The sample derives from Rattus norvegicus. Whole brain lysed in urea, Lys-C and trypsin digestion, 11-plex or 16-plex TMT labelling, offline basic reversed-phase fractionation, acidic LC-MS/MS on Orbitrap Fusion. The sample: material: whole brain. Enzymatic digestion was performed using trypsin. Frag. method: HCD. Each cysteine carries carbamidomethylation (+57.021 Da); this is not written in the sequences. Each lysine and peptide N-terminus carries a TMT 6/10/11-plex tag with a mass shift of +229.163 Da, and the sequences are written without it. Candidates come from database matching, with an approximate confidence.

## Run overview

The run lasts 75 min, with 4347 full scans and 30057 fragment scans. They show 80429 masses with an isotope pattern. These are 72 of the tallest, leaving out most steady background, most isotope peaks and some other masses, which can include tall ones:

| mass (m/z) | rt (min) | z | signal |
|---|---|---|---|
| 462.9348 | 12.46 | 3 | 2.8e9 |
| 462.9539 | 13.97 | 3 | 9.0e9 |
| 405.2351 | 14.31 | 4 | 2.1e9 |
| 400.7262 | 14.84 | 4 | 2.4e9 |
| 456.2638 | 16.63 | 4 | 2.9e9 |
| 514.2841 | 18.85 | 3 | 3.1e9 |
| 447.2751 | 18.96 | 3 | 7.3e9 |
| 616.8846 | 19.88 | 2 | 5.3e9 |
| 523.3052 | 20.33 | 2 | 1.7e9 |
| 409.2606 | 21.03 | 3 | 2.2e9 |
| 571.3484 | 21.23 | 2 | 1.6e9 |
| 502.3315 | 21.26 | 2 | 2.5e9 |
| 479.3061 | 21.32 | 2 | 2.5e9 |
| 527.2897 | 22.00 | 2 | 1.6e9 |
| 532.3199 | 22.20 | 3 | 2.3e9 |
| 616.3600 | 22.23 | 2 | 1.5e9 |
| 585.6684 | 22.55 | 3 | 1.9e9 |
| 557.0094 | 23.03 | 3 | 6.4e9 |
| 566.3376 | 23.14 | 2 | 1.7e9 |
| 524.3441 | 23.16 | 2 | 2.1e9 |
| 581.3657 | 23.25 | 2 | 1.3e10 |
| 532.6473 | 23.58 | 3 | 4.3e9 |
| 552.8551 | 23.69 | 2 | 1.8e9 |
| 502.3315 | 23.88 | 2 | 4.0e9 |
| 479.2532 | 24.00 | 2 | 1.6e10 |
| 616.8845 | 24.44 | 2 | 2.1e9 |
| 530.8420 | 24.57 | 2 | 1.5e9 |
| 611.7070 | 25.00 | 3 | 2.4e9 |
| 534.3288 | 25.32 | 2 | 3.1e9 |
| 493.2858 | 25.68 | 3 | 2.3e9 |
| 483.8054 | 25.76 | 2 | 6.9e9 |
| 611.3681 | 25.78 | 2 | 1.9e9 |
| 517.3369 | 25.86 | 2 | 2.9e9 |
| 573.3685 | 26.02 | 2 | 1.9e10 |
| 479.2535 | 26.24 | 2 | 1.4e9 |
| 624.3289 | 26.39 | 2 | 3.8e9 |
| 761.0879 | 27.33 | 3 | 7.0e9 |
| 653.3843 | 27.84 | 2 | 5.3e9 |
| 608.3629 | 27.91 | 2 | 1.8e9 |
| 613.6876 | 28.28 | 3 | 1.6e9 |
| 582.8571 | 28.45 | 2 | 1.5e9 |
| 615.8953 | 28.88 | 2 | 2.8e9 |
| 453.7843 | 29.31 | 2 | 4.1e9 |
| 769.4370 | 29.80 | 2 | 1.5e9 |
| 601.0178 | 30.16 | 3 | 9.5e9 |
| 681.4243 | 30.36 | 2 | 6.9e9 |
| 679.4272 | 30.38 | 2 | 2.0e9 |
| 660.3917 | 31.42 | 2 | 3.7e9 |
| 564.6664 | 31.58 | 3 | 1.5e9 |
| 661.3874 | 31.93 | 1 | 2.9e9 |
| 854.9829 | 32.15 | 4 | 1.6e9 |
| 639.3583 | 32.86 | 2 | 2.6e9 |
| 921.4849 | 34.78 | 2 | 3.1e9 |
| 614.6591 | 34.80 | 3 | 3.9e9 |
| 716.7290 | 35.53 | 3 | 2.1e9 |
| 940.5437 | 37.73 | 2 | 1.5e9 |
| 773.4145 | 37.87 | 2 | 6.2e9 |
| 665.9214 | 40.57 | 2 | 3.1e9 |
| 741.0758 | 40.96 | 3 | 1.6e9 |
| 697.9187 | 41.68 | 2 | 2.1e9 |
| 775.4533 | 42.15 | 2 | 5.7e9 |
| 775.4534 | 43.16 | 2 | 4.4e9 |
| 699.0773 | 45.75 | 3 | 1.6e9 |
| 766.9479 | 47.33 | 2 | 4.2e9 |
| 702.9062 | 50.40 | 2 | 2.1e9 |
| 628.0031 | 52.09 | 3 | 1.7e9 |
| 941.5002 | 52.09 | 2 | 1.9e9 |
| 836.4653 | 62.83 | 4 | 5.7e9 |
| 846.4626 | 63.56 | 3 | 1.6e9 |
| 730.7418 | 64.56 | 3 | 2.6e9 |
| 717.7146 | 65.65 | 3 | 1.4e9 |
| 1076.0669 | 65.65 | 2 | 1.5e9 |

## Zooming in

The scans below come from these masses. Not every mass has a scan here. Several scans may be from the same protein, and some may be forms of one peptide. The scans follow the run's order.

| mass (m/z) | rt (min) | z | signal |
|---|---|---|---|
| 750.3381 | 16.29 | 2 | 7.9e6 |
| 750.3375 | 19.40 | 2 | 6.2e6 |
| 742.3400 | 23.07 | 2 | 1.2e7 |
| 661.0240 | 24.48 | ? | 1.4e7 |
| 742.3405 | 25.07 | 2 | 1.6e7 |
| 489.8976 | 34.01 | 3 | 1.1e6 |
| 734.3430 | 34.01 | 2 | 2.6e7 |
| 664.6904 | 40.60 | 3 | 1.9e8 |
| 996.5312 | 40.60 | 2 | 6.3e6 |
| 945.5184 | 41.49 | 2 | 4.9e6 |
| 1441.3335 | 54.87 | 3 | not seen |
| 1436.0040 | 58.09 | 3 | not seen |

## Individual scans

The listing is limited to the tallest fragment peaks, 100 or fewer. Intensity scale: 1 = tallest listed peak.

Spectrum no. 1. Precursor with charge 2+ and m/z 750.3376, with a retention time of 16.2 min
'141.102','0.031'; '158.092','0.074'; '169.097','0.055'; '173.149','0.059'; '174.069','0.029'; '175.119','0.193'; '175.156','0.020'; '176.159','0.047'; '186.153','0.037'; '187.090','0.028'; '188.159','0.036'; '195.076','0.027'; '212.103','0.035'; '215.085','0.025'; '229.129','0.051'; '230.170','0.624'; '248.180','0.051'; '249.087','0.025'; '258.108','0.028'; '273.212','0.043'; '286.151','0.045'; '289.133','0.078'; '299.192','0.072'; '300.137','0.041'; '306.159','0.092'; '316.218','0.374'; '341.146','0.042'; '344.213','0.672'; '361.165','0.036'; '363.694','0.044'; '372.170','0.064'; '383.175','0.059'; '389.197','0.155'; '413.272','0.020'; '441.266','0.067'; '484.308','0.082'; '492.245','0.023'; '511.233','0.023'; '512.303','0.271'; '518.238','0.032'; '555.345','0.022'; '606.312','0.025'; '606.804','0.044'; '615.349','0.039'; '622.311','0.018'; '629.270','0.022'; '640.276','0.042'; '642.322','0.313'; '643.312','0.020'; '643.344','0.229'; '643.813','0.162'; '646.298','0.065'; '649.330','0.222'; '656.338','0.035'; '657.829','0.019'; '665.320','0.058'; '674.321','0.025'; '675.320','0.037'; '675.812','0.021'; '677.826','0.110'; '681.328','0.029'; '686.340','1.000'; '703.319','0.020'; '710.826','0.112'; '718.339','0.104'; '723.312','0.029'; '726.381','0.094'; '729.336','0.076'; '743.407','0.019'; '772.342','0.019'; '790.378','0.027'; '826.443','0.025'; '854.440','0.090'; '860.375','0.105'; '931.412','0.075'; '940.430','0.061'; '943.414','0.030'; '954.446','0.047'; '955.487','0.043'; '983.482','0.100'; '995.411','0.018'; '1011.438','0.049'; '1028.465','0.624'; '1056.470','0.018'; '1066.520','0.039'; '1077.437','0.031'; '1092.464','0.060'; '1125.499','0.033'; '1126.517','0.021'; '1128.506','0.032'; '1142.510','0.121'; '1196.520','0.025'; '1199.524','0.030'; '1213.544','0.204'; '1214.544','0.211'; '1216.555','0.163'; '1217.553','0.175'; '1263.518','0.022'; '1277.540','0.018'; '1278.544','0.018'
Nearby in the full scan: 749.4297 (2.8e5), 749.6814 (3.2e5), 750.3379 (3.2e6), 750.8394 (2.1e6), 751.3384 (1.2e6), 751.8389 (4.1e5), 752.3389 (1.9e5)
Proposed peptide: NPAMM(+15.99)QEM(+15.99)MR (probable, 95%)
Source protein: Ubiquilin 2 (Ubqln2, D4AA63)
Assignments: 344.213 [b1+] | 230.170 [whole tag] | 316.218 [a1+] | 512.303 [b3+] | 643.344 [b4+] | 175.119 [y1+] | 389.197 [y3-CH4SO+] | 718.339 [prec-CH4SO++] | 983.482 [b7-CH4SO+] | 726.381 [b5-CH4SO+] | 306.159 [y2+] | 854.440 [b6-CH4SO+] | 484.308 [a3+] | 289.133 [y2-NH3+] | 158.092 [y1-NH3+] | 441.266 [b2+] | 646.298 [y5-CH4SO+] | 1092.464 [y9-CH4SO+] | 300.137 [internal PAM] | 615.349 [a4+] | 518.238 [y4-CH4SO+] | 790.378 [b5+] | 413.272 [a2+] | 995.411 [y8-CH4SO+]

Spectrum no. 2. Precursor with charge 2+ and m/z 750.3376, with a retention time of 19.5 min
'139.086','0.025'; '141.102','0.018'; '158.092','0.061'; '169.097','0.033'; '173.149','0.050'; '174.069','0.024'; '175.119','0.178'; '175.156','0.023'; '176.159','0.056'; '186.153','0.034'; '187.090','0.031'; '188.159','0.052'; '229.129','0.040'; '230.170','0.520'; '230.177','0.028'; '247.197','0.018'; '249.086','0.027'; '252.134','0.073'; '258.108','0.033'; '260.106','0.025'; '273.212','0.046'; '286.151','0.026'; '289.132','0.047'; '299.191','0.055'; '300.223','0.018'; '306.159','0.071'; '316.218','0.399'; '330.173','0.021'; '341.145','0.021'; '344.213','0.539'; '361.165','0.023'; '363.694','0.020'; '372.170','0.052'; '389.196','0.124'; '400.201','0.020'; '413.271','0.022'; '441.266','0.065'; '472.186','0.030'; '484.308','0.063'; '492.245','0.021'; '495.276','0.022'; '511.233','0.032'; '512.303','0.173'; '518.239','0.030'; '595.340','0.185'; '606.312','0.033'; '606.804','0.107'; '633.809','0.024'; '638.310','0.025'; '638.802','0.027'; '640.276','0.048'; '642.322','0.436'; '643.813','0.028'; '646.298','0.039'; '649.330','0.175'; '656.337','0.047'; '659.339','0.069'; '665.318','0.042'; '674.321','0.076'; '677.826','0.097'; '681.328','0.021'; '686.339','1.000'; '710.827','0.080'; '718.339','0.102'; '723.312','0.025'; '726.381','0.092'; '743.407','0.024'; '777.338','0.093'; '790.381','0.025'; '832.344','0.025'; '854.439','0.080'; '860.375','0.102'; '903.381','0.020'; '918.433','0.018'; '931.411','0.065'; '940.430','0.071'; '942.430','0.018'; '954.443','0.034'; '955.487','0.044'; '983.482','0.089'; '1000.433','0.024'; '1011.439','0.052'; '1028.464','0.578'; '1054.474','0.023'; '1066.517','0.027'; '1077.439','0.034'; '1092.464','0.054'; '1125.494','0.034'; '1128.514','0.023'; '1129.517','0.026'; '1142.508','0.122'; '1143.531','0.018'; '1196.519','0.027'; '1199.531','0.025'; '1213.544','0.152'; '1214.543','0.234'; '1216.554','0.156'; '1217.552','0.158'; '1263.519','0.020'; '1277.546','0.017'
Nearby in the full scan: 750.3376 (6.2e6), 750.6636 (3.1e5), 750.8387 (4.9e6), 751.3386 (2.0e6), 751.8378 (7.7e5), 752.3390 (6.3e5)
Same precursor as scan 1, but 3 min later. A modification may sit on another residue here, which would move the fragments between the two sites. Recurring here: that scan's b1+, b2+, b3+, b5+, y1+ and y2+.
Proposed peptide: NPAM(+15.99)MQEM(+15.99)MR (probable, 95%)
Source protein: Ubiquilin 2 (Ubqln2, D4AA63)
Assignments: 344.213 [b1+] | 230.170 [whole tag] | 316.218 [a1+] | 595.340 [b4-CH4SO+] | 175.119 [y1+] | 512.303 [b3+] | 389.196 [y3-CH4SO+] | 718.339 [prec-CH4SO++] | 777.338 [y6-CH4SO+] | 726.381 [b5-CH4SO+] | 983.482 [b7-CH4SO+] | 854.439 [b6-CH4SO+] | 306.159 [y2+] | 659.339 [b4+] | 441.266 [b2+] | 484.308 [a3+] | 158.092 [y1-NH3+] | 1092.464 [y9-CH4SO+] | 289.132 [y2-NH3+] | 646.298 [y5-CH4SO+] | 518.239 [y4-CH4SO+] | 790.381 [b5+] | 413.271 [a2+] | 495.276 [b3-NH3+] | 918.433 [b6+]

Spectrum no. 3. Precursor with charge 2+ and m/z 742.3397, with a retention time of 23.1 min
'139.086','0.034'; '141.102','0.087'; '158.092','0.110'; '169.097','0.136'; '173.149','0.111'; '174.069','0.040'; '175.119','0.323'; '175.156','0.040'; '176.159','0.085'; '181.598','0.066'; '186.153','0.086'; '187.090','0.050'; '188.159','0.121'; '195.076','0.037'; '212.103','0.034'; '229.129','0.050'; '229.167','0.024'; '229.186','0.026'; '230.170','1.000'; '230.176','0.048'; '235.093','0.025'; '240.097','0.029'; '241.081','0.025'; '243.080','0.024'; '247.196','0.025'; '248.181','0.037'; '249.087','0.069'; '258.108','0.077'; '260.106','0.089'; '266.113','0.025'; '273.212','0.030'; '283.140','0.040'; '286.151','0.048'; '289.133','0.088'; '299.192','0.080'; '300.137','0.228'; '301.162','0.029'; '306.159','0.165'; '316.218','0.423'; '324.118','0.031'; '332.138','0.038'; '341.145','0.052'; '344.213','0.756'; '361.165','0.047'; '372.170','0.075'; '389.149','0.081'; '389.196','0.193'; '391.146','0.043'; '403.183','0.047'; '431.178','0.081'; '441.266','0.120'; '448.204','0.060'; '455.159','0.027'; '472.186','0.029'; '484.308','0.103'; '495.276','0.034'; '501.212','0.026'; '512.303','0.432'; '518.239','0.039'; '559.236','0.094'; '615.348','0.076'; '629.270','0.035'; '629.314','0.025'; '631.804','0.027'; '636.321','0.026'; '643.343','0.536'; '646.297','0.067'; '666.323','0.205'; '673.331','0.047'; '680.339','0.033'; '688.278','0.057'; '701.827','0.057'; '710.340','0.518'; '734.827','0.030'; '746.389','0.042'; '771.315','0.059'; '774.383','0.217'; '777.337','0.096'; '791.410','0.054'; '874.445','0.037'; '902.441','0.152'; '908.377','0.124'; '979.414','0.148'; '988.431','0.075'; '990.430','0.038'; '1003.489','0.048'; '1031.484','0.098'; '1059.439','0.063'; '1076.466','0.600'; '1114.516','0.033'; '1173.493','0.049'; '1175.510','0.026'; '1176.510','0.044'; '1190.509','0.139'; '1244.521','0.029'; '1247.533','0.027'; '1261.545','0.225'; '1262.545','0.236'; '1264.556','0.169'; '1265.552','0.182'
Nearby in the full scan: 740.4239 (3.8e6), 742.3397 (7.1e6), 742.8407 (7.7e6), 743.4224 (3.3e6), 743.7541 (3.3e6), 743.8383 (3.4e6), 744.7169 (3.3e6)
Against scan 1, the neutral mass is about 16.00 Da lighter. Recurring here: scan 1's b1+, b2+, b3+, b4+, y1+ and y2+. Shifted by that mass: scan 1's b5+ to 774.383.
Proposed peptide: NPAMMQEM(+15.99)MR (confident, 99%)
Source protein: Ubiquilin 2 (Ubqln2, D4AA63)
Assignments: 230.170 [whole tag] | 344.213 [b1+] | 1076.466 [y9-CH4SO+] | 643.343 [b4+] | 710.340 [prec-CH4SO++] | 512.303 [b3+] | 316.218 [a1+] | 175.119 [y1+] | 300.137 [internal PAM] | 774.383 [b5+] | 389.196 [y3-CH4SO+] | 306.159 [y2+] | 902.441 [b6+] | 979.414 [y8-CH4SO+] | 908.377 [y7-CH4SO+] | 441.266 [b2+] | 158.092 [y1-NH3+] | 484.308 [a3+] | 1031.484 [b7+] | 777.337 [y6-CH4SO+] | 559.236 [internal PAMMQ] | 289.133 [y2-NH3+] | 389.149 [internal MQE] | 431.178 [internal PAMM] | 615.348 [a4+] | 646.297 [y5-CH4SO+] | 688.278 [internal PAMMQE] | 1003.489 [a7+] | 391.146 [internal MMQ] | 746.389 [a5+] | 518.239 [y4-CH4SO+] | 874.445 [a6+] | 495.276 [b3-NH3+] | 1114.516 [b8-CH4SO+]

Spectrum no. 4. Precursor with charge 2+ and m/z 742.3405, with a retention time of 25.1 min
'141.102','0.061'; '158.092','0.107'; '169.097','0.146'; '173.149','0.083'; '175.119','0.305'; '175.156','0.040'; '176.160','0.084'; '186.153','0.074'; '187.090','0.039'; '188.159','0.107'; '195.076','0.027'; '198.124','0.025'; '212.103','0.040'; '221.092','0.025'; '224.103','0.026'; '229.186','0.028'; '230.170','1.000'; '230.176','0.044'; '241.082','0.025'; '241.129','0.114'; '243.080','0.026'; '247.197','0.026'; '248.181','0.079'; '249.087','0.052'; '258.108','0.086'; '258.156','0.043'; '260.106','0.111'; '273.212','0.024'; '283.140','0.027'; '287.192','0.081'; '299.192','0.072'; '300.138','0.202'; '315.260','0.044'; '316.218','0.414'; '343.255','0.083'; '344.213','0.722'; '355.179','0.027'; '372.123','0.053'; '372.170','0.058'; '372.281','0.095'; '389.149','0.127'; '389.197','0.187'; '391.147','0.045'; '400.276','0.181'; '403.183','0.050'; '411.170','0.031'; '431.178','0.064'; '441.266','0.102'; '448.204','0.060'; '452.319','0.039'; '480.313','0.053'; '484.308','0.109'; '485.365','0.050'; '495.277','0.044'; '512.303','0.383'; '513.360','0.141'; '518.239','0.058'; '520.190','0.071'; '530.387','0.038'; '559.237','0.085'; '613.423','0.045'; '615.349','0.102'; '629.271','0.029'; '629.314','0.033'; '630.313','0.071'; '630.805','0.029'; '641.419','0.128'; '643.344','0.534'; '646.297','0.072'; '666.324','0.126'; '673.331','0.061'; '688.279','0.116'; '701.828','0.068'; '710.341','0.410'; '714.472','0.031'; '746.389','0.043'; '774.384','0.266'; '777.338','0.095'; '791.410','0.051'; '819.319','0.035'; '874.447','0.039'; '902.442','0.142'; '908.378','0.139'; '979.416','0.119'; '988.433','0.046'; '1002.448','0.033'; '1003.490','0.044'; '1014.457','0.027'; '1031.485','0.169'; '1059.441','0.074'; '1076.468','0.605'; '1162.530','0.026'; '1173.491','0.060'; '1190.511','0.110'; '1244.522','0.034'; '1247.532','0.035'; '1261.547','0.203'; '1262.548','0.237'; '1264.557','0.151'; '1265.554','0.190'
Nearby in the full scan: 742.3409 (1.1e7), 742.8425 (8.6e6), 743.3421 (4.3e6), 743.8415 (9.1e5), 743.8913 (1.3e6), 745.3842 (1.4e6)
Same precursor as scan 3, but 2 min later. A modification may sit on another residue here, which would move the fragments between the two sites. Shared peaks include that scan's b1+, b2+, b3+, b4+, b5+, b6+, b7+ and y1+.
Proposed peptide: NPAMMQEMM(+15.99)R (probable, 85%); or NPAMMQEM(+15.99)MR (unlikely, 15%)
Same sequence; the site is what is uncertain.
Source protein: Ubiquilin 2 (Ubqln2, D4AA63)
Assignments, assuming the first: 230.170 [whole tag] | 344.213 [b1+] | 1076.468 [y9-CH4SO+] | 643.344 [b4+] | 316.218 [a1+] | 710.341 [prec-CH4SO++] | 512.303 [b3+] | 175.119 [y1+] | 774.384 [b5+] | 300.138 [internal PAM] | 389.197 [y3-CH4SO+] | 1031.485 [b7+] | 902.442 [b6+] | 908.378 [y7-CH4SO+] | 389.149 [internal MQE] | 979.416 [y8-CH4SO+] | 688.279 [internal PAMMQE] | 484.308 [a3+] | 158.092 [y1-NH3+] | 615.349 [a4+] | 441.266 [b2+] | 777.338 [y6-CH4SO+] | 559.237 [internal PAMMQ] | 646.297 [y5-CH4SO+] | 520.190 [internal MMQE] | 431.178 [internal PAMM] | 518.239 [y4-CH4SO+] | 391.147 [internal MMQ] | 1003.490 [a7+] | 495.277 [b3-NH3+] | 258.156 [y2-CH4SO+] | 746.389 [a5+] | 874.447 [a6+] | 1014.457 [b7-NH3+] | 1162.530 [b8+]

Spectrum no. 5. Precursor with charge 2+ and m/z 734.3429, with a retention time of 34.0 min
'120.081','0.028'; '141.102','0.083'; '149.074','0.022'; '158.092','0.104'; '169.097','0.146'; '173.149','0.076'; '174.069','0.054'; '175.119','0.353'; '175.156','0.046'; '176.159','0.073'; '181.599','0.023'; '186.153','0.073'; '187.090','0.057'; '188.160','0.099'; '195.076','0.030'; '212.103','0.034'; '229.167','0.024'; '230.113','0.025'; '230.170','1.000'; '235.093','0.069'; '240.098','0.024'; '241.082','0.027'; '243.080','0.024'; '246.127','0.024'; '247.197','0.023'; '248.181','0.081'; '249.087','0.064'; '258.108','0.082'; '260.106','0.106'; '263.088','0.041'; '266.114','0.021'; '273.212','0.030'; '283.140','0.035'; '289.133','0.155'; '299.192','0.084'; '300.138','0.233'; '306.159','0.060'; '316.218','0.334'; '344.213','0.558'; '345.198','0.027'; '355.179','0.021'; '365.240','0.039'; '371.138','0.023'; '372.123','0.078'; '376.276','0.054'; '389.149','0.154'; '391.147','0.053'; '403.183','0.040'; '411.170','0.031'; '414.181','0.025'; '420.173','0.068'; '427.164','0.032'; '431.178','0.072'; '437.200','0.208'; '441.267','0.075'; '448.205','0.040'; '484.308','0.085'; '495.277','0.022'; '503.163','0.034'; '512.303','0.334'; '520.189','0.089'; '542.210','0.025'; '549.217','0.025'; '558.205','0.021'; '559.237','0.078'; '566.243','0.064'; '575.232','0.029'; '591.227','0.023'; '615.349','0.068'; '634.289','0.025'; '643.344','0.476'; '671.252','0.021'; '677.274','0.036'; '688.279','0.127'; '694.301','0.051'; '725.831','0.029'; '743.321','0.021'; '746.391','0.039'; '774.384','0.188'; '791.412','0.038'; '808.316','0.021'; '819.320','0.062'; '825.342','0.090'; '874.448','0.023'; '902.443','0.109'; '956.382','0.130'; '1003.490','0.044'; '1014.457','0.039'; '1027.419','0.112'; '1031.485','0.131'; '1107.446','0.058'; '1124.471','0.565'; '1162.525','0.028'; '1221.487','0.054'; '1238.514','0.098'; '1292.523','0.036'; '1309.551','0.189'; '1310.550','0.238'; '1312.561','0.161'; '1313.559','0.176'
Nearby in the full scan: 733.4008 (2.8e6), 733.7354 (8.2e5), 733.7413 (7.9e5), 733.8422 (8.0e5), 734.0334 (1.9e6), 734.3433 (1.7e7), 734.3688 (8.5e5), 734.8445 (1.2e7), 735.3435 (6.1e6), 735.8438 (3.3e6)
Against scan 3, this peptide measures about 15.99 Da lighter. The peaks in common include that scan's b2+, b3+, b4+, b5+, b6+, b7+, y1+ and y2+.
Proposed peptide: NPAMMQEMMR (confident, 99%)
Source protein: Ubiquilin 2 (Ubqln2, D4AA63)
Assignments: 230.170 [whole tag] | 1124.471 [y9+] | 344.213 [b1+] | 643.344 [b4+] | 175.119 [y1+] | 316.218 [a1+] | 512.303 [b3+] | 300.138 [internal PAM] | 437.200 [y3+] | 774.384 [b5+] | 289.133 [y2-NH3+] | 389.149 [internal MQE] | 169.097 [internal PA] | 1031.485 [b7+] | 956.382 [y7+] | 688.279 [internal PAMMQE] | 1027.419 [y8+] | 902.443 [b6+] | 260.106 [internal MQ] | 158.092 [y1-NH3+] | 825.342 [y6+] | 520.189 [internal MMQE] | 484.308 [a3+] | 141.102 [internal PA-CO] | 258.108 [internal QE] | 559.237 [internal PAMMQ] | 441.267 [b2+] | 431.178 [internal PAMM] | 235.093 [internal MM-CO] | 420.173 [y3-NH3+] | 615.349 [a4+] | 566.243 [y4+] | 306.159 [y2+] | 1107.446 [y9-NH3+] | 391.147 [internal MMQ] | 694.301 [y5+] | 1003.490 [a7+] | 263.088 [internal MM] | 1014.457 [b7-NH3+] | 746.391 [a5+] | 677.274 [y5-NH3+] | 725.831 [prec-NH3++] | 1162.525 [b8+] | 549.217 [y4-NH3+] | 230.113 [internal QE-CO] | 240.098 [internal QE-H2O] | 874.448 [a6+] | 371.138 [internal MQE-H2O] | 495.277 [b3-NH3+] | 808.316 [y6-NH3+]

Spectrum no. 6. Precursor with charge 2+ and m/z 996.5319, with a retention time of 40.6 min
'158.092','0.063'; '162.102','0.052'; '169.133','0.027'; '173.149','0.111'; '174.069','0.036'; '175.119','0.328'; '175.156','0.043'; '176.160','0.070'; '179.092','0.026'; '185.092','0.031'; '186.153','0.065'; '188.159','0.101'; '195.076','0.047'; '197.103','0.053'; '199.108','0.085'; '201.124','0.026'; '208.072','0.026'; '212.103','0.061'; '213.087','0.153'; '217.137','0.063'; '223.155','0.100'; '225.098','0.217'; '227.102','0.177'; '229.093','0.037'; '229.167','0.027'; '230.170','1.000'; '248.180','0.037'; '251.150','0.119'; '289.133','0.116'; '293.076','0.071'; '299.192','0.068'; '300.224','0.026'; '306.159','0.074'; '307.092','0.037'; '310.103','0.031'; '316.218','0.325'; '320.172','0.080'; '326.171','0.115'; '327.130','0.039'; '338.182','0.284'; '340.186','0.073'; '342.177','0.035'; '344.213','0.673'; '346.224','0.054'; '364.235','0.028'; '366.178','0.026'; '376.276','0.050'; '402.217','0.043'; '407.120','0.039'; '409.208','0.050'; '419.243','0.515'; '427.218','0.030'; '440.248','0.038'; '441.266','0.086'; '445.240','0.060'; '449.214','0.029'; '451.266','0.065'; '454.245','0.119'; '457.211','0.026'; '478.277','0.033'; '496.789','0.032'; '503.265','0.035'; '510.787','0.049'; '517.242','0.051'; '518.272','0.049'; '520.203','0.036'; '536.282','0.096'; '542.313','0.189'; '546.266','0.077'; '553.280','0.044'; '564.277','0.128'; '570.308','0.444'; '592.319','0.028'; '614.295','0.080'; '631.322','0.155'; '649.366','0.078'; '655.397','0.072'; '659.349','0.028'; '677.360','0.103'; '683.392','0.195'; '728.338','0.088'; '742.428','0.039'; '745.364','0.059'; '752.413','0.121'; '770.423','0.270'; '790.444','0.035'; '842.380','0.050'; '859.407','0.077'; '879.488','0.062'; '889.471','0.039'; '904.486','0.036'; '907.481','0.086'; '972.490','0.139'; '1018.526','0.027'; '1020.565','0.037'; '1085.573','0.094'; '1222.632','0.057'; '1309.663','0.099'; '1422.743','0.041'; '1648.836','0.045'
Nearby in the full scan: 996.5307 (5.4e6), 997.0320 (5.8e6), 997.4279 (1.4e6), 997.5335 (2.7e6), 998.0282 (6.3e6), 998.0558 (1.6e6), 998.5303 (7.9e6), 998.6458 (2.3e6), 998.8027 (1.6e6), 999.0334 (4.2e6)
Proposed peptide: NPEISHLLNNPDIMR (confident, 99%)
Source protein: Ubiquilin 2 (Ubqln2, D4AA63)
Assignments: 230.170 [whole tag] | 344.213 [b1+] | 419.243 [y3+] | 570.308 [b3+] | 175.119 [y1+] | 316.218 [a1+] | 338.182 [internal ISH] | 770.423 [b5+] | 225.098 [internal SH] | 683.392 [b4+] | 542.313 [a3+] | 227.102 [internal PE] | 631.322 [y5+] | 213.087 [internal PD] | 972.490 [y8+] | 564.277 [internal PEISH] | 752.413 [b5-H2O+] | 251.150 [internal HL] | 289.133 [y2-NH3+] | 326.171 [internal PDI] | 677.360 [internal PEISHL] | 223.155 [internal HL-CO] | 1309.663 [y11+] | 1085.573 [y9+] | 728.338 [y6-NH3+] | 907.481 [b6+] | 441.266 [b2+] | 199.108 [internal PE-CO] | 614.295 [y5-NH3+] | 320.172 [internal ISH-H2O] | 859.407 [y7+] | 306.159 [y2+] | 340.186 [internal PEI] | 655.397 [a4+] | 451.266 [internal ISHL] | 158.092 [y1-NH3+] | 879.488 [a6+] | 212.103 [internal NP] | 745.364 [y6+] | 1222.632 [y10+] | 197.103 [internal SH-CO] | 517.242 [y4-NH3+] | 842.380 [y7-NH3+] | 510.787 [b7++] | 1648.836 [y14+] | 553.280 [b3-NH3+] | 402.217 [y3-NH3+] | 1422.743 [y12+] | 742.428 [a5+] | 889.471 [b6-H2O+] | 327.130 [internal NPD] | 229.093 [internal NN] | 1020.565 [b7+] | 342.177 [internal LNN] | 478.277 [internal HLLN] | 185.092 [internal PD-CO] | 427.218 [internal PEIS] | 364.235 [internal HLL] | 457.211 [internal PDIM] | 201.124 [internal IS]

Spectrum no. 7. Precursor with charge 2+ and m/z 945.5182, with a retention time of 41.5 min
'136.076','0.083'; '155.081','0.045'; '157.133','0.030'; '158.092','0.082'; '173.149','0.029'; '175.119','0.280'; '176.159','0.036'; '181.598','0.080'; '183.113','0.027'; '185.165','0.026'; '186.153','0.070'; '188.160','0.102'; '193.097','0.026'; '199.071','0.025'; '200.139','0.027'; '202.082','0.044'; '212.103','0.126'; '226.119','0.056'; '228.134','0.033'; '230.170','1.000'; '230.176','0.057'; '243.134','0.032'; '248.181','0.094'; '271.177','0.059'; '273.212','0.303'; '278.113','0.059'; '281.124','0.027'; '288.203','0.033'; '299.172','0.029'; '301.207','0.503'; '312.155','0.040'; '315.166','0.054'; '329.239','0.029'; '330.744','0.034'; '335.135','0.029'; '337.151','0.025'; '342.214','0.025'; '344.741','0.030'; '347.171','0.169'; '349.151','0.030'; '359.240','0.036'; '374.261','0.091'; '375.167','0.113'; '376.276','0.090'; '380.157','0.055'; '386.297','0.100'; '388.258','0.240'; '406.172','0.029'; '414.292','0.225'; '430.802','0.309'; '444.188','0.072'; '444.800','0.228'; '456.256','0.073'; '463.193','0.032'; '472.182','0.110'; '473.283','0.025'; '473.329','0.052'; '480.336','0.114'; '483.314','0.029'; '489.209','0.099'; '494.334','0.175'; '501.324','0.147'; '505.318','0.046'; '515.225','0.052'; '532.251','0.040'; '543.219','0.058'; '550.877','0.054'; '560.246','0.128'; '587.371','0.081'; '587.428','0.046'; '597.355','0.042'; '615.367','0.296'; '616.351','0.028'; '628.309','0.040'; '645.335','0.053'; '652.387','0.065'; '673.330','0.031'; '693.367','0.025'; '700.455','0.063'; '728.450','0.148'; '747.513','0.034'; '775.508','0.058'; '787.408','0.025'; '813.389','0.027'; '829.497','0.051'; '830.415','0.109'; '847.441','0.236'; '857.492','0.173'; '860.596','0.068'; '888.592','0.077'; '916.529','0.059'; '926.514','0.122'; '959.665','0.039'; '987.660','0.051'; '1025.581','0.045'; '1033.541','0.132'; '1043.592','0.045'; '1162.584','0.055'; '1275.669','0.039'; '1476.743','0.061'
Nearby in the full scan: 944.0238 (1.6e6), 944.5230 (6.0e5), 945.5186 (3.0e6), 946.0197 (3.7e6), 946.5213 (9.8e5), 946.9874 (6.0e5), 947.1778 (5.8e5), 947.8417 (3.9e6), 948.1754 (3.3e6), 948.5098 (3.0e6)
Proposed peptide: ALSNLESVPGGYNALR (confident, 99%)
Source protein: a variant or close relative of Ubiquilin 2 (Ubqln2, D4AA63)
Assignments: 230.170 [whole tag] | 301.207 [b1+] | 273.212 [a1+] | 615.367 [b4+] | 175.119 [y1+] | 847.441 [y8+] | 414.292 [b2+] | 857.492 [b6+] | 728.450 [b5+] | 501.324 [b3+] | 1033.541 [y10+] | 560.246 [internal PGGYNA] | 212.103 [internal PGG] | 926.514 [b7-H2O+] | 375.167 [internal PGGY] | 830.415 [y8-NH3+] | 386.297 [a2+] | 489.209 [internal PGGYN] | 136.076 [Y immonium] | 158.092 [y1-NH3+] | 587.371 [a4+] | 456.256 [y4-NH3+] | 700.455 [a5+] | 1476.743 [y14+] | 278.113 [internal GGY] | 271.177 [y2-NH3+] | 1162.584 [y11+] | 315.166 [internal LSN] | 473.329 [a3+] | 829.497 [a6+] | 1043.592 [b8+] | 1025.581 [b8-H2O+] | 597.355 [b4-H2O+] | 1275.669 [y12+] | 359.240 [y3+] | 288.203 [y2+] | 349.151 [internal YNA] | 335.135 [internal GYN] | 406.172 [internal GYNA] | 483.314 [b3-H2O+] | 299.172 [internal NAL] | 473.283 [y4+] | 342.214 [y3-NH3+] | 693.367 [y6+]

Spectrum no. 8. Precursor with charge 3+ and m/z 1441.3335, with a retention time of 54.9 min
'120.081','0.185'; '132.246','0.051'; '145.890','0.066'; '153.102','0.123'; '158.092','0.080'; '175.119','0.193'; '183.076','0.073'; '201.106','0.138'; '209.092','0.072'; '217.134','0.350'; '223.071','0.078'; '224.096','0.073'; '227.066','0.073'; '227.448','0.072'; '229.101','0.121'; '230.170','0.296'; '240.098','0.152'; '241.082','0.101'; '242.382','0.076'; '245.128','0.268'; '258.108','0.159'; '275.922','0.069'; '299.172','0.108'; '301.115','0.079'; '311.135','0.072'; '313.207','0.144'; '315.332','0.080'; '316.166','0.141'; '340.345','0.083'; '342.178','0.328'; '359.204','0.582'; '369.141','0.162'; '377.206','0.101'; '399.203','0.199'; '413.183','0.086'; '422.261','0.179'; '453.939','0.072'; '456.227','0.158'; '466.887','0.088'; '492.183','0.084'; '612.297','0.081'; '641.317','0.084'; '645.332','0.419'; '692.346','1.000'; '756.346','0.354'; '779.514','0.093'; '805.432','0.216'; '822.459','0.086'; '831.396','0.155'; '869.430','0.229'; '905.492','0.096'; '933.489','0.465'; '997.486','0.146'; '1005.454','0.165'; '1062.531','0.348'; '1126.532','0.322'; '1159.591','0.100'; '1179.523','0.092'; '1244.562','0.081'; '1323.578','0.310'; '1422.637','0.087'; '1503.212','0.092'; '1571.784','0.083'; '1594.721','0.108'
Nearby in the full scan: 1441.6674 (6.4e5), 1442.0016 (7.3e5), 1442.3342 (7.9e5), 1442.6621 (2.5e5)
Proposed peptide: M(+15.99)YTDIQEPMLNAAQEQFGGNPFATVGSSSSSGEGTQPSR (probable, 90%)
Source protein: Ubiquilin 2 (Ubqln2, D4AA63)
Assignments: 692.346 [b4-CH4SO+] | 359.204 [y3+] | 933.489 [b6-CH4SO+] | 645.332 [y6+] | 756.346 [b4+] | 1062.531 [b7-CH4SO+] | 342.178 [y3-NH3+] | 1126.532 [b7+] | 1323.578 [y14+] | 230.170 [whole tag] | 869.430 [b5+] | 805.432 [b5-CH4SO+] | 175.119 [y1+] | 120.081 [F immonium] | 1005.454 [y10+] | 456.227 [internal PMLN] | 831.396 [y8+] | 997.486 [b6+] | 316.166 [internal PFA] | 1594.721 [y17+] | 299.172 [internal LNA] | 377.206 [b1+] | 1159.591 [b8-CH4SO+] | 1179.523 [y12+] | 1422.637 [y15+] | 641.317 [b3+] | 158.092 [y1-NH3+]

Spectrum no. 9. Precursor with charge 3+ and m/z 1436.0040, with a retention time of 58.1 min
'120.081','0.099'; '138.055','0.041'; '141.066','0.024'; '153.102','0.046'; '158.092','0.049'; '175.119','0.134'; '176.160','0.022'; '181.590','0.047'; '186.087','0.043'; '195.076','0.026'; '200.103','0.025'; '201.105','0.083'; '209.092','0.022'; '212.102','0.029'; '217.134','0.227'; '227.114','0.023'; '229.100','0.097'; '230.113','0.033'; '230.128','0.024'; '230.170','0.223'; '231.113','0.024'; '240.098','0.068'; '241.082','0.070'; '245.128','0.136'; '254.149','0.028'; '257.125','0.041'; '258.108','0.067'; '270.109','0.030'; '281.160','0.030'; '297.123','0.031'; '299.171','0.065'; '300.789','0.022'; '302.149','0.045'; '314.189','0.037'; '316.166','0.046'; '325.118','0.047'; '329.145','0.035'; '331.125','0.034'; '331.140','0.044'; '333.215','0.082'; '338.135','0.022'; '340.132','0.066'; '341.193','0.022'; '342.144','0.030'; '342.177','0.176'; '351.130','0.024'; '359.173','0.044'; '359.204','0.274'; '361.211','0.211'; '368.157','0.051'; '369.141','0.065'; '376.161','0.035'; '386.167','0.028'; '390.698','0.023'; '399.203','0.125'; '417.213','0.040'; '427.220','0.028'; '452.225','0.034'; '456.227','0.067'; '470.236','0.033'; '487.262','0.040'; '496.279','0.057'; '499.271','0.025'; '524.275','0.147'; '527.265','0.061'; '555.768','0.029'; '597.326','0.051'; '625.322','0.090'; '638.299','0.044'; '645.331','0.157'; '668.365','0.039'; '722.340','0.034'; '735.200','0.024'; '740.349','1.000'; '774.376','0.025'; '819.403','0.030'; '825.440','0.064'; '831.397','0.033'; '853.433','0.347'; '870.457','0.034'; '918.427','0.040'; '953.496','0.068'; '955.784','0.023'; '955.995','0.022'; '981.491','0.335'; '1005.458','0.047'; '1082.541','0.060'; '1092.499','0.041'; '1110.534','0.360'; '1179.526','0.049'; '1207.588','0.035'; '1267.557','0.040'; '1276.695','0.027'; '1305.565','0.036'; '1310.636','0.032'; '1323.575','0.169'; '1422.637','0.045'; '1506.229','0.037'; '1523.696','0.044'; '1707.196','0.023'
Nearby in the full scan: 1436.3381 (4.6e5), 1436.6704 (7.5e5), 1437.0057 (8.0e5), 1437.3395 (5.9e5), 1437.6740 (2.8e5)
Against scan 8, this peptide measures about 15.99 Da lighter. Shared peaks include that scan's y1+, y3+, y6+, y8+, y10+, y12+, y14+ and y15+. Moved by the same mass: that scan's b1+ to 361.211, b3+ to 625.322, b4+ to 740.349, b5+ to 853.433, b6+ to 981.491.
Proposed peptide: MYTDIQEPMLNAAQEQFGGNPFATVGSSSSSGEGTQPSR (confident, 99%)
Source protein: Ubiquilin 2 (Ubqln2, D4AA63)
Assignments: 740.349 [b4+] | 1110.534 [b7+] | 853.433 [b5+] | 981.491 [b6+] | 359.204 [y3+] | 230.170 [whole tag] | 361.211 [b1+] | 342.177 [y3-NH3+] | 1323.575 [y14+] | 645.331 [y6+] | 524.275 [b2+] | 245.128 [y2-NH3+] | 175.119 [y1+] | 120.081 [F immonium] | 229.100 [internal PM] | 625.322 [b3+] | 201.105 [internal PM-CO] | 333.215 [a1+] | 240.098 [internal QE-H2O] | 953.496 [a6+] | 258.108 [internal QE] | 456.227 [internal PMLN] | 299.171 [internal LNA] | 825.440 [a5+] | 527.265 [internal PMLNA] | 1082.541 [a7+] | 496.279 [a2+] | 597.326 [a3+] | 368.157 [internal QEQ-H2O] | 1179.526 [y12+] | 158.092 [y1-NH3+] | 1005.458 [y10+] | 316.166 [internal PFA] | 1422.637 [y15+] | 359.173 [internal MLN] | 1523.696 [y16+] | 186.087 [internal NA] | 1092.499 [y11+] | 257.125 [internal NAA] | 417.213 [internal PFAT] | 487.262 [y4+] | 918.427 [y9+] | 1305.565 [y14-H2O+] | 329.145 [internal AQE] | 376.161 [internal FGGN] | 1207.588 [b8+] | 331.125 [internal SGEG] | 722.340 [b4-H2O+] | 831.397 [y8+] | 470.236 [y4-NH3+] | 230.113 [internal TQ] | 212.102 [internal NP] | 386.167 [internal QEQ] | 774.376 [y7+] | 200.103 [internal AQ] | 341.193 [y3-H2O+]

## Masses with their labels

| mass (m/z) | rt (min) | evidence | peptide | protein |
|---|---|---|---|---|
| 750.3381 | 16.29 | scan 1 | NPAMM(+15.99)QEM(+15.99)MR | Ubqln2 |
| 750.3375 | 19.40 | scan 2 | NPAM(+15.99)MQEM(+15.99)MR | Ubqln2 |
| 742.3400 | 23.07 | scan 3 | NPAMMQEM(+15.99)MR | Ubqln2 |
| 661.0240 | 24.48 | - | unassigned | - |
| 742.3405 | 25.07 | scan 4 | NPAMMQEMM(+15.99)R (site uncertain) | Ubqln2 |
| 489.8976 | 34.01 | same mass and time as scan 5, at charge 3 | NPAMMQEMMR | Ubqln2 |
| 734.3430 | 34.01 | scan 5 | NPAMMQEMMR | Ubqln2 |
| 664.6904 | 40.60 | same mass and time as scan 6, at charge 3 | NPEISHLLNNPDIMR | Ubqln2 |
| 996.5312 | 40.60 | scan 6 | NPEISHLLNNPDIMR | Ubqln2 |
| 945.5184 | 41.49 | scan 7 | ALSNLESVPGGYNALR | a variant or close relative of Ubqln2 |
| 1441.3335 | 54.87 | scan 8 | M(+15.99)YTDIQEPMLNAAQEQFGGNPFATVGSSSSSGEGTQPSR | Ubqln2 |
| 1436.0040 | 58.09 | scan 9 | MYTDIQEPMLNAAQEQFGGNPFATVGSSSSSGEGTQPSR | Ubqln2 |

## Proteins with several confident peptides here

- Scans 1, 2, 3, 4, 5, 6, 7, 8 and 9: 4 peptides of Ubiquilin 2 (Ubqln2, D4AA63) or of its close relatives.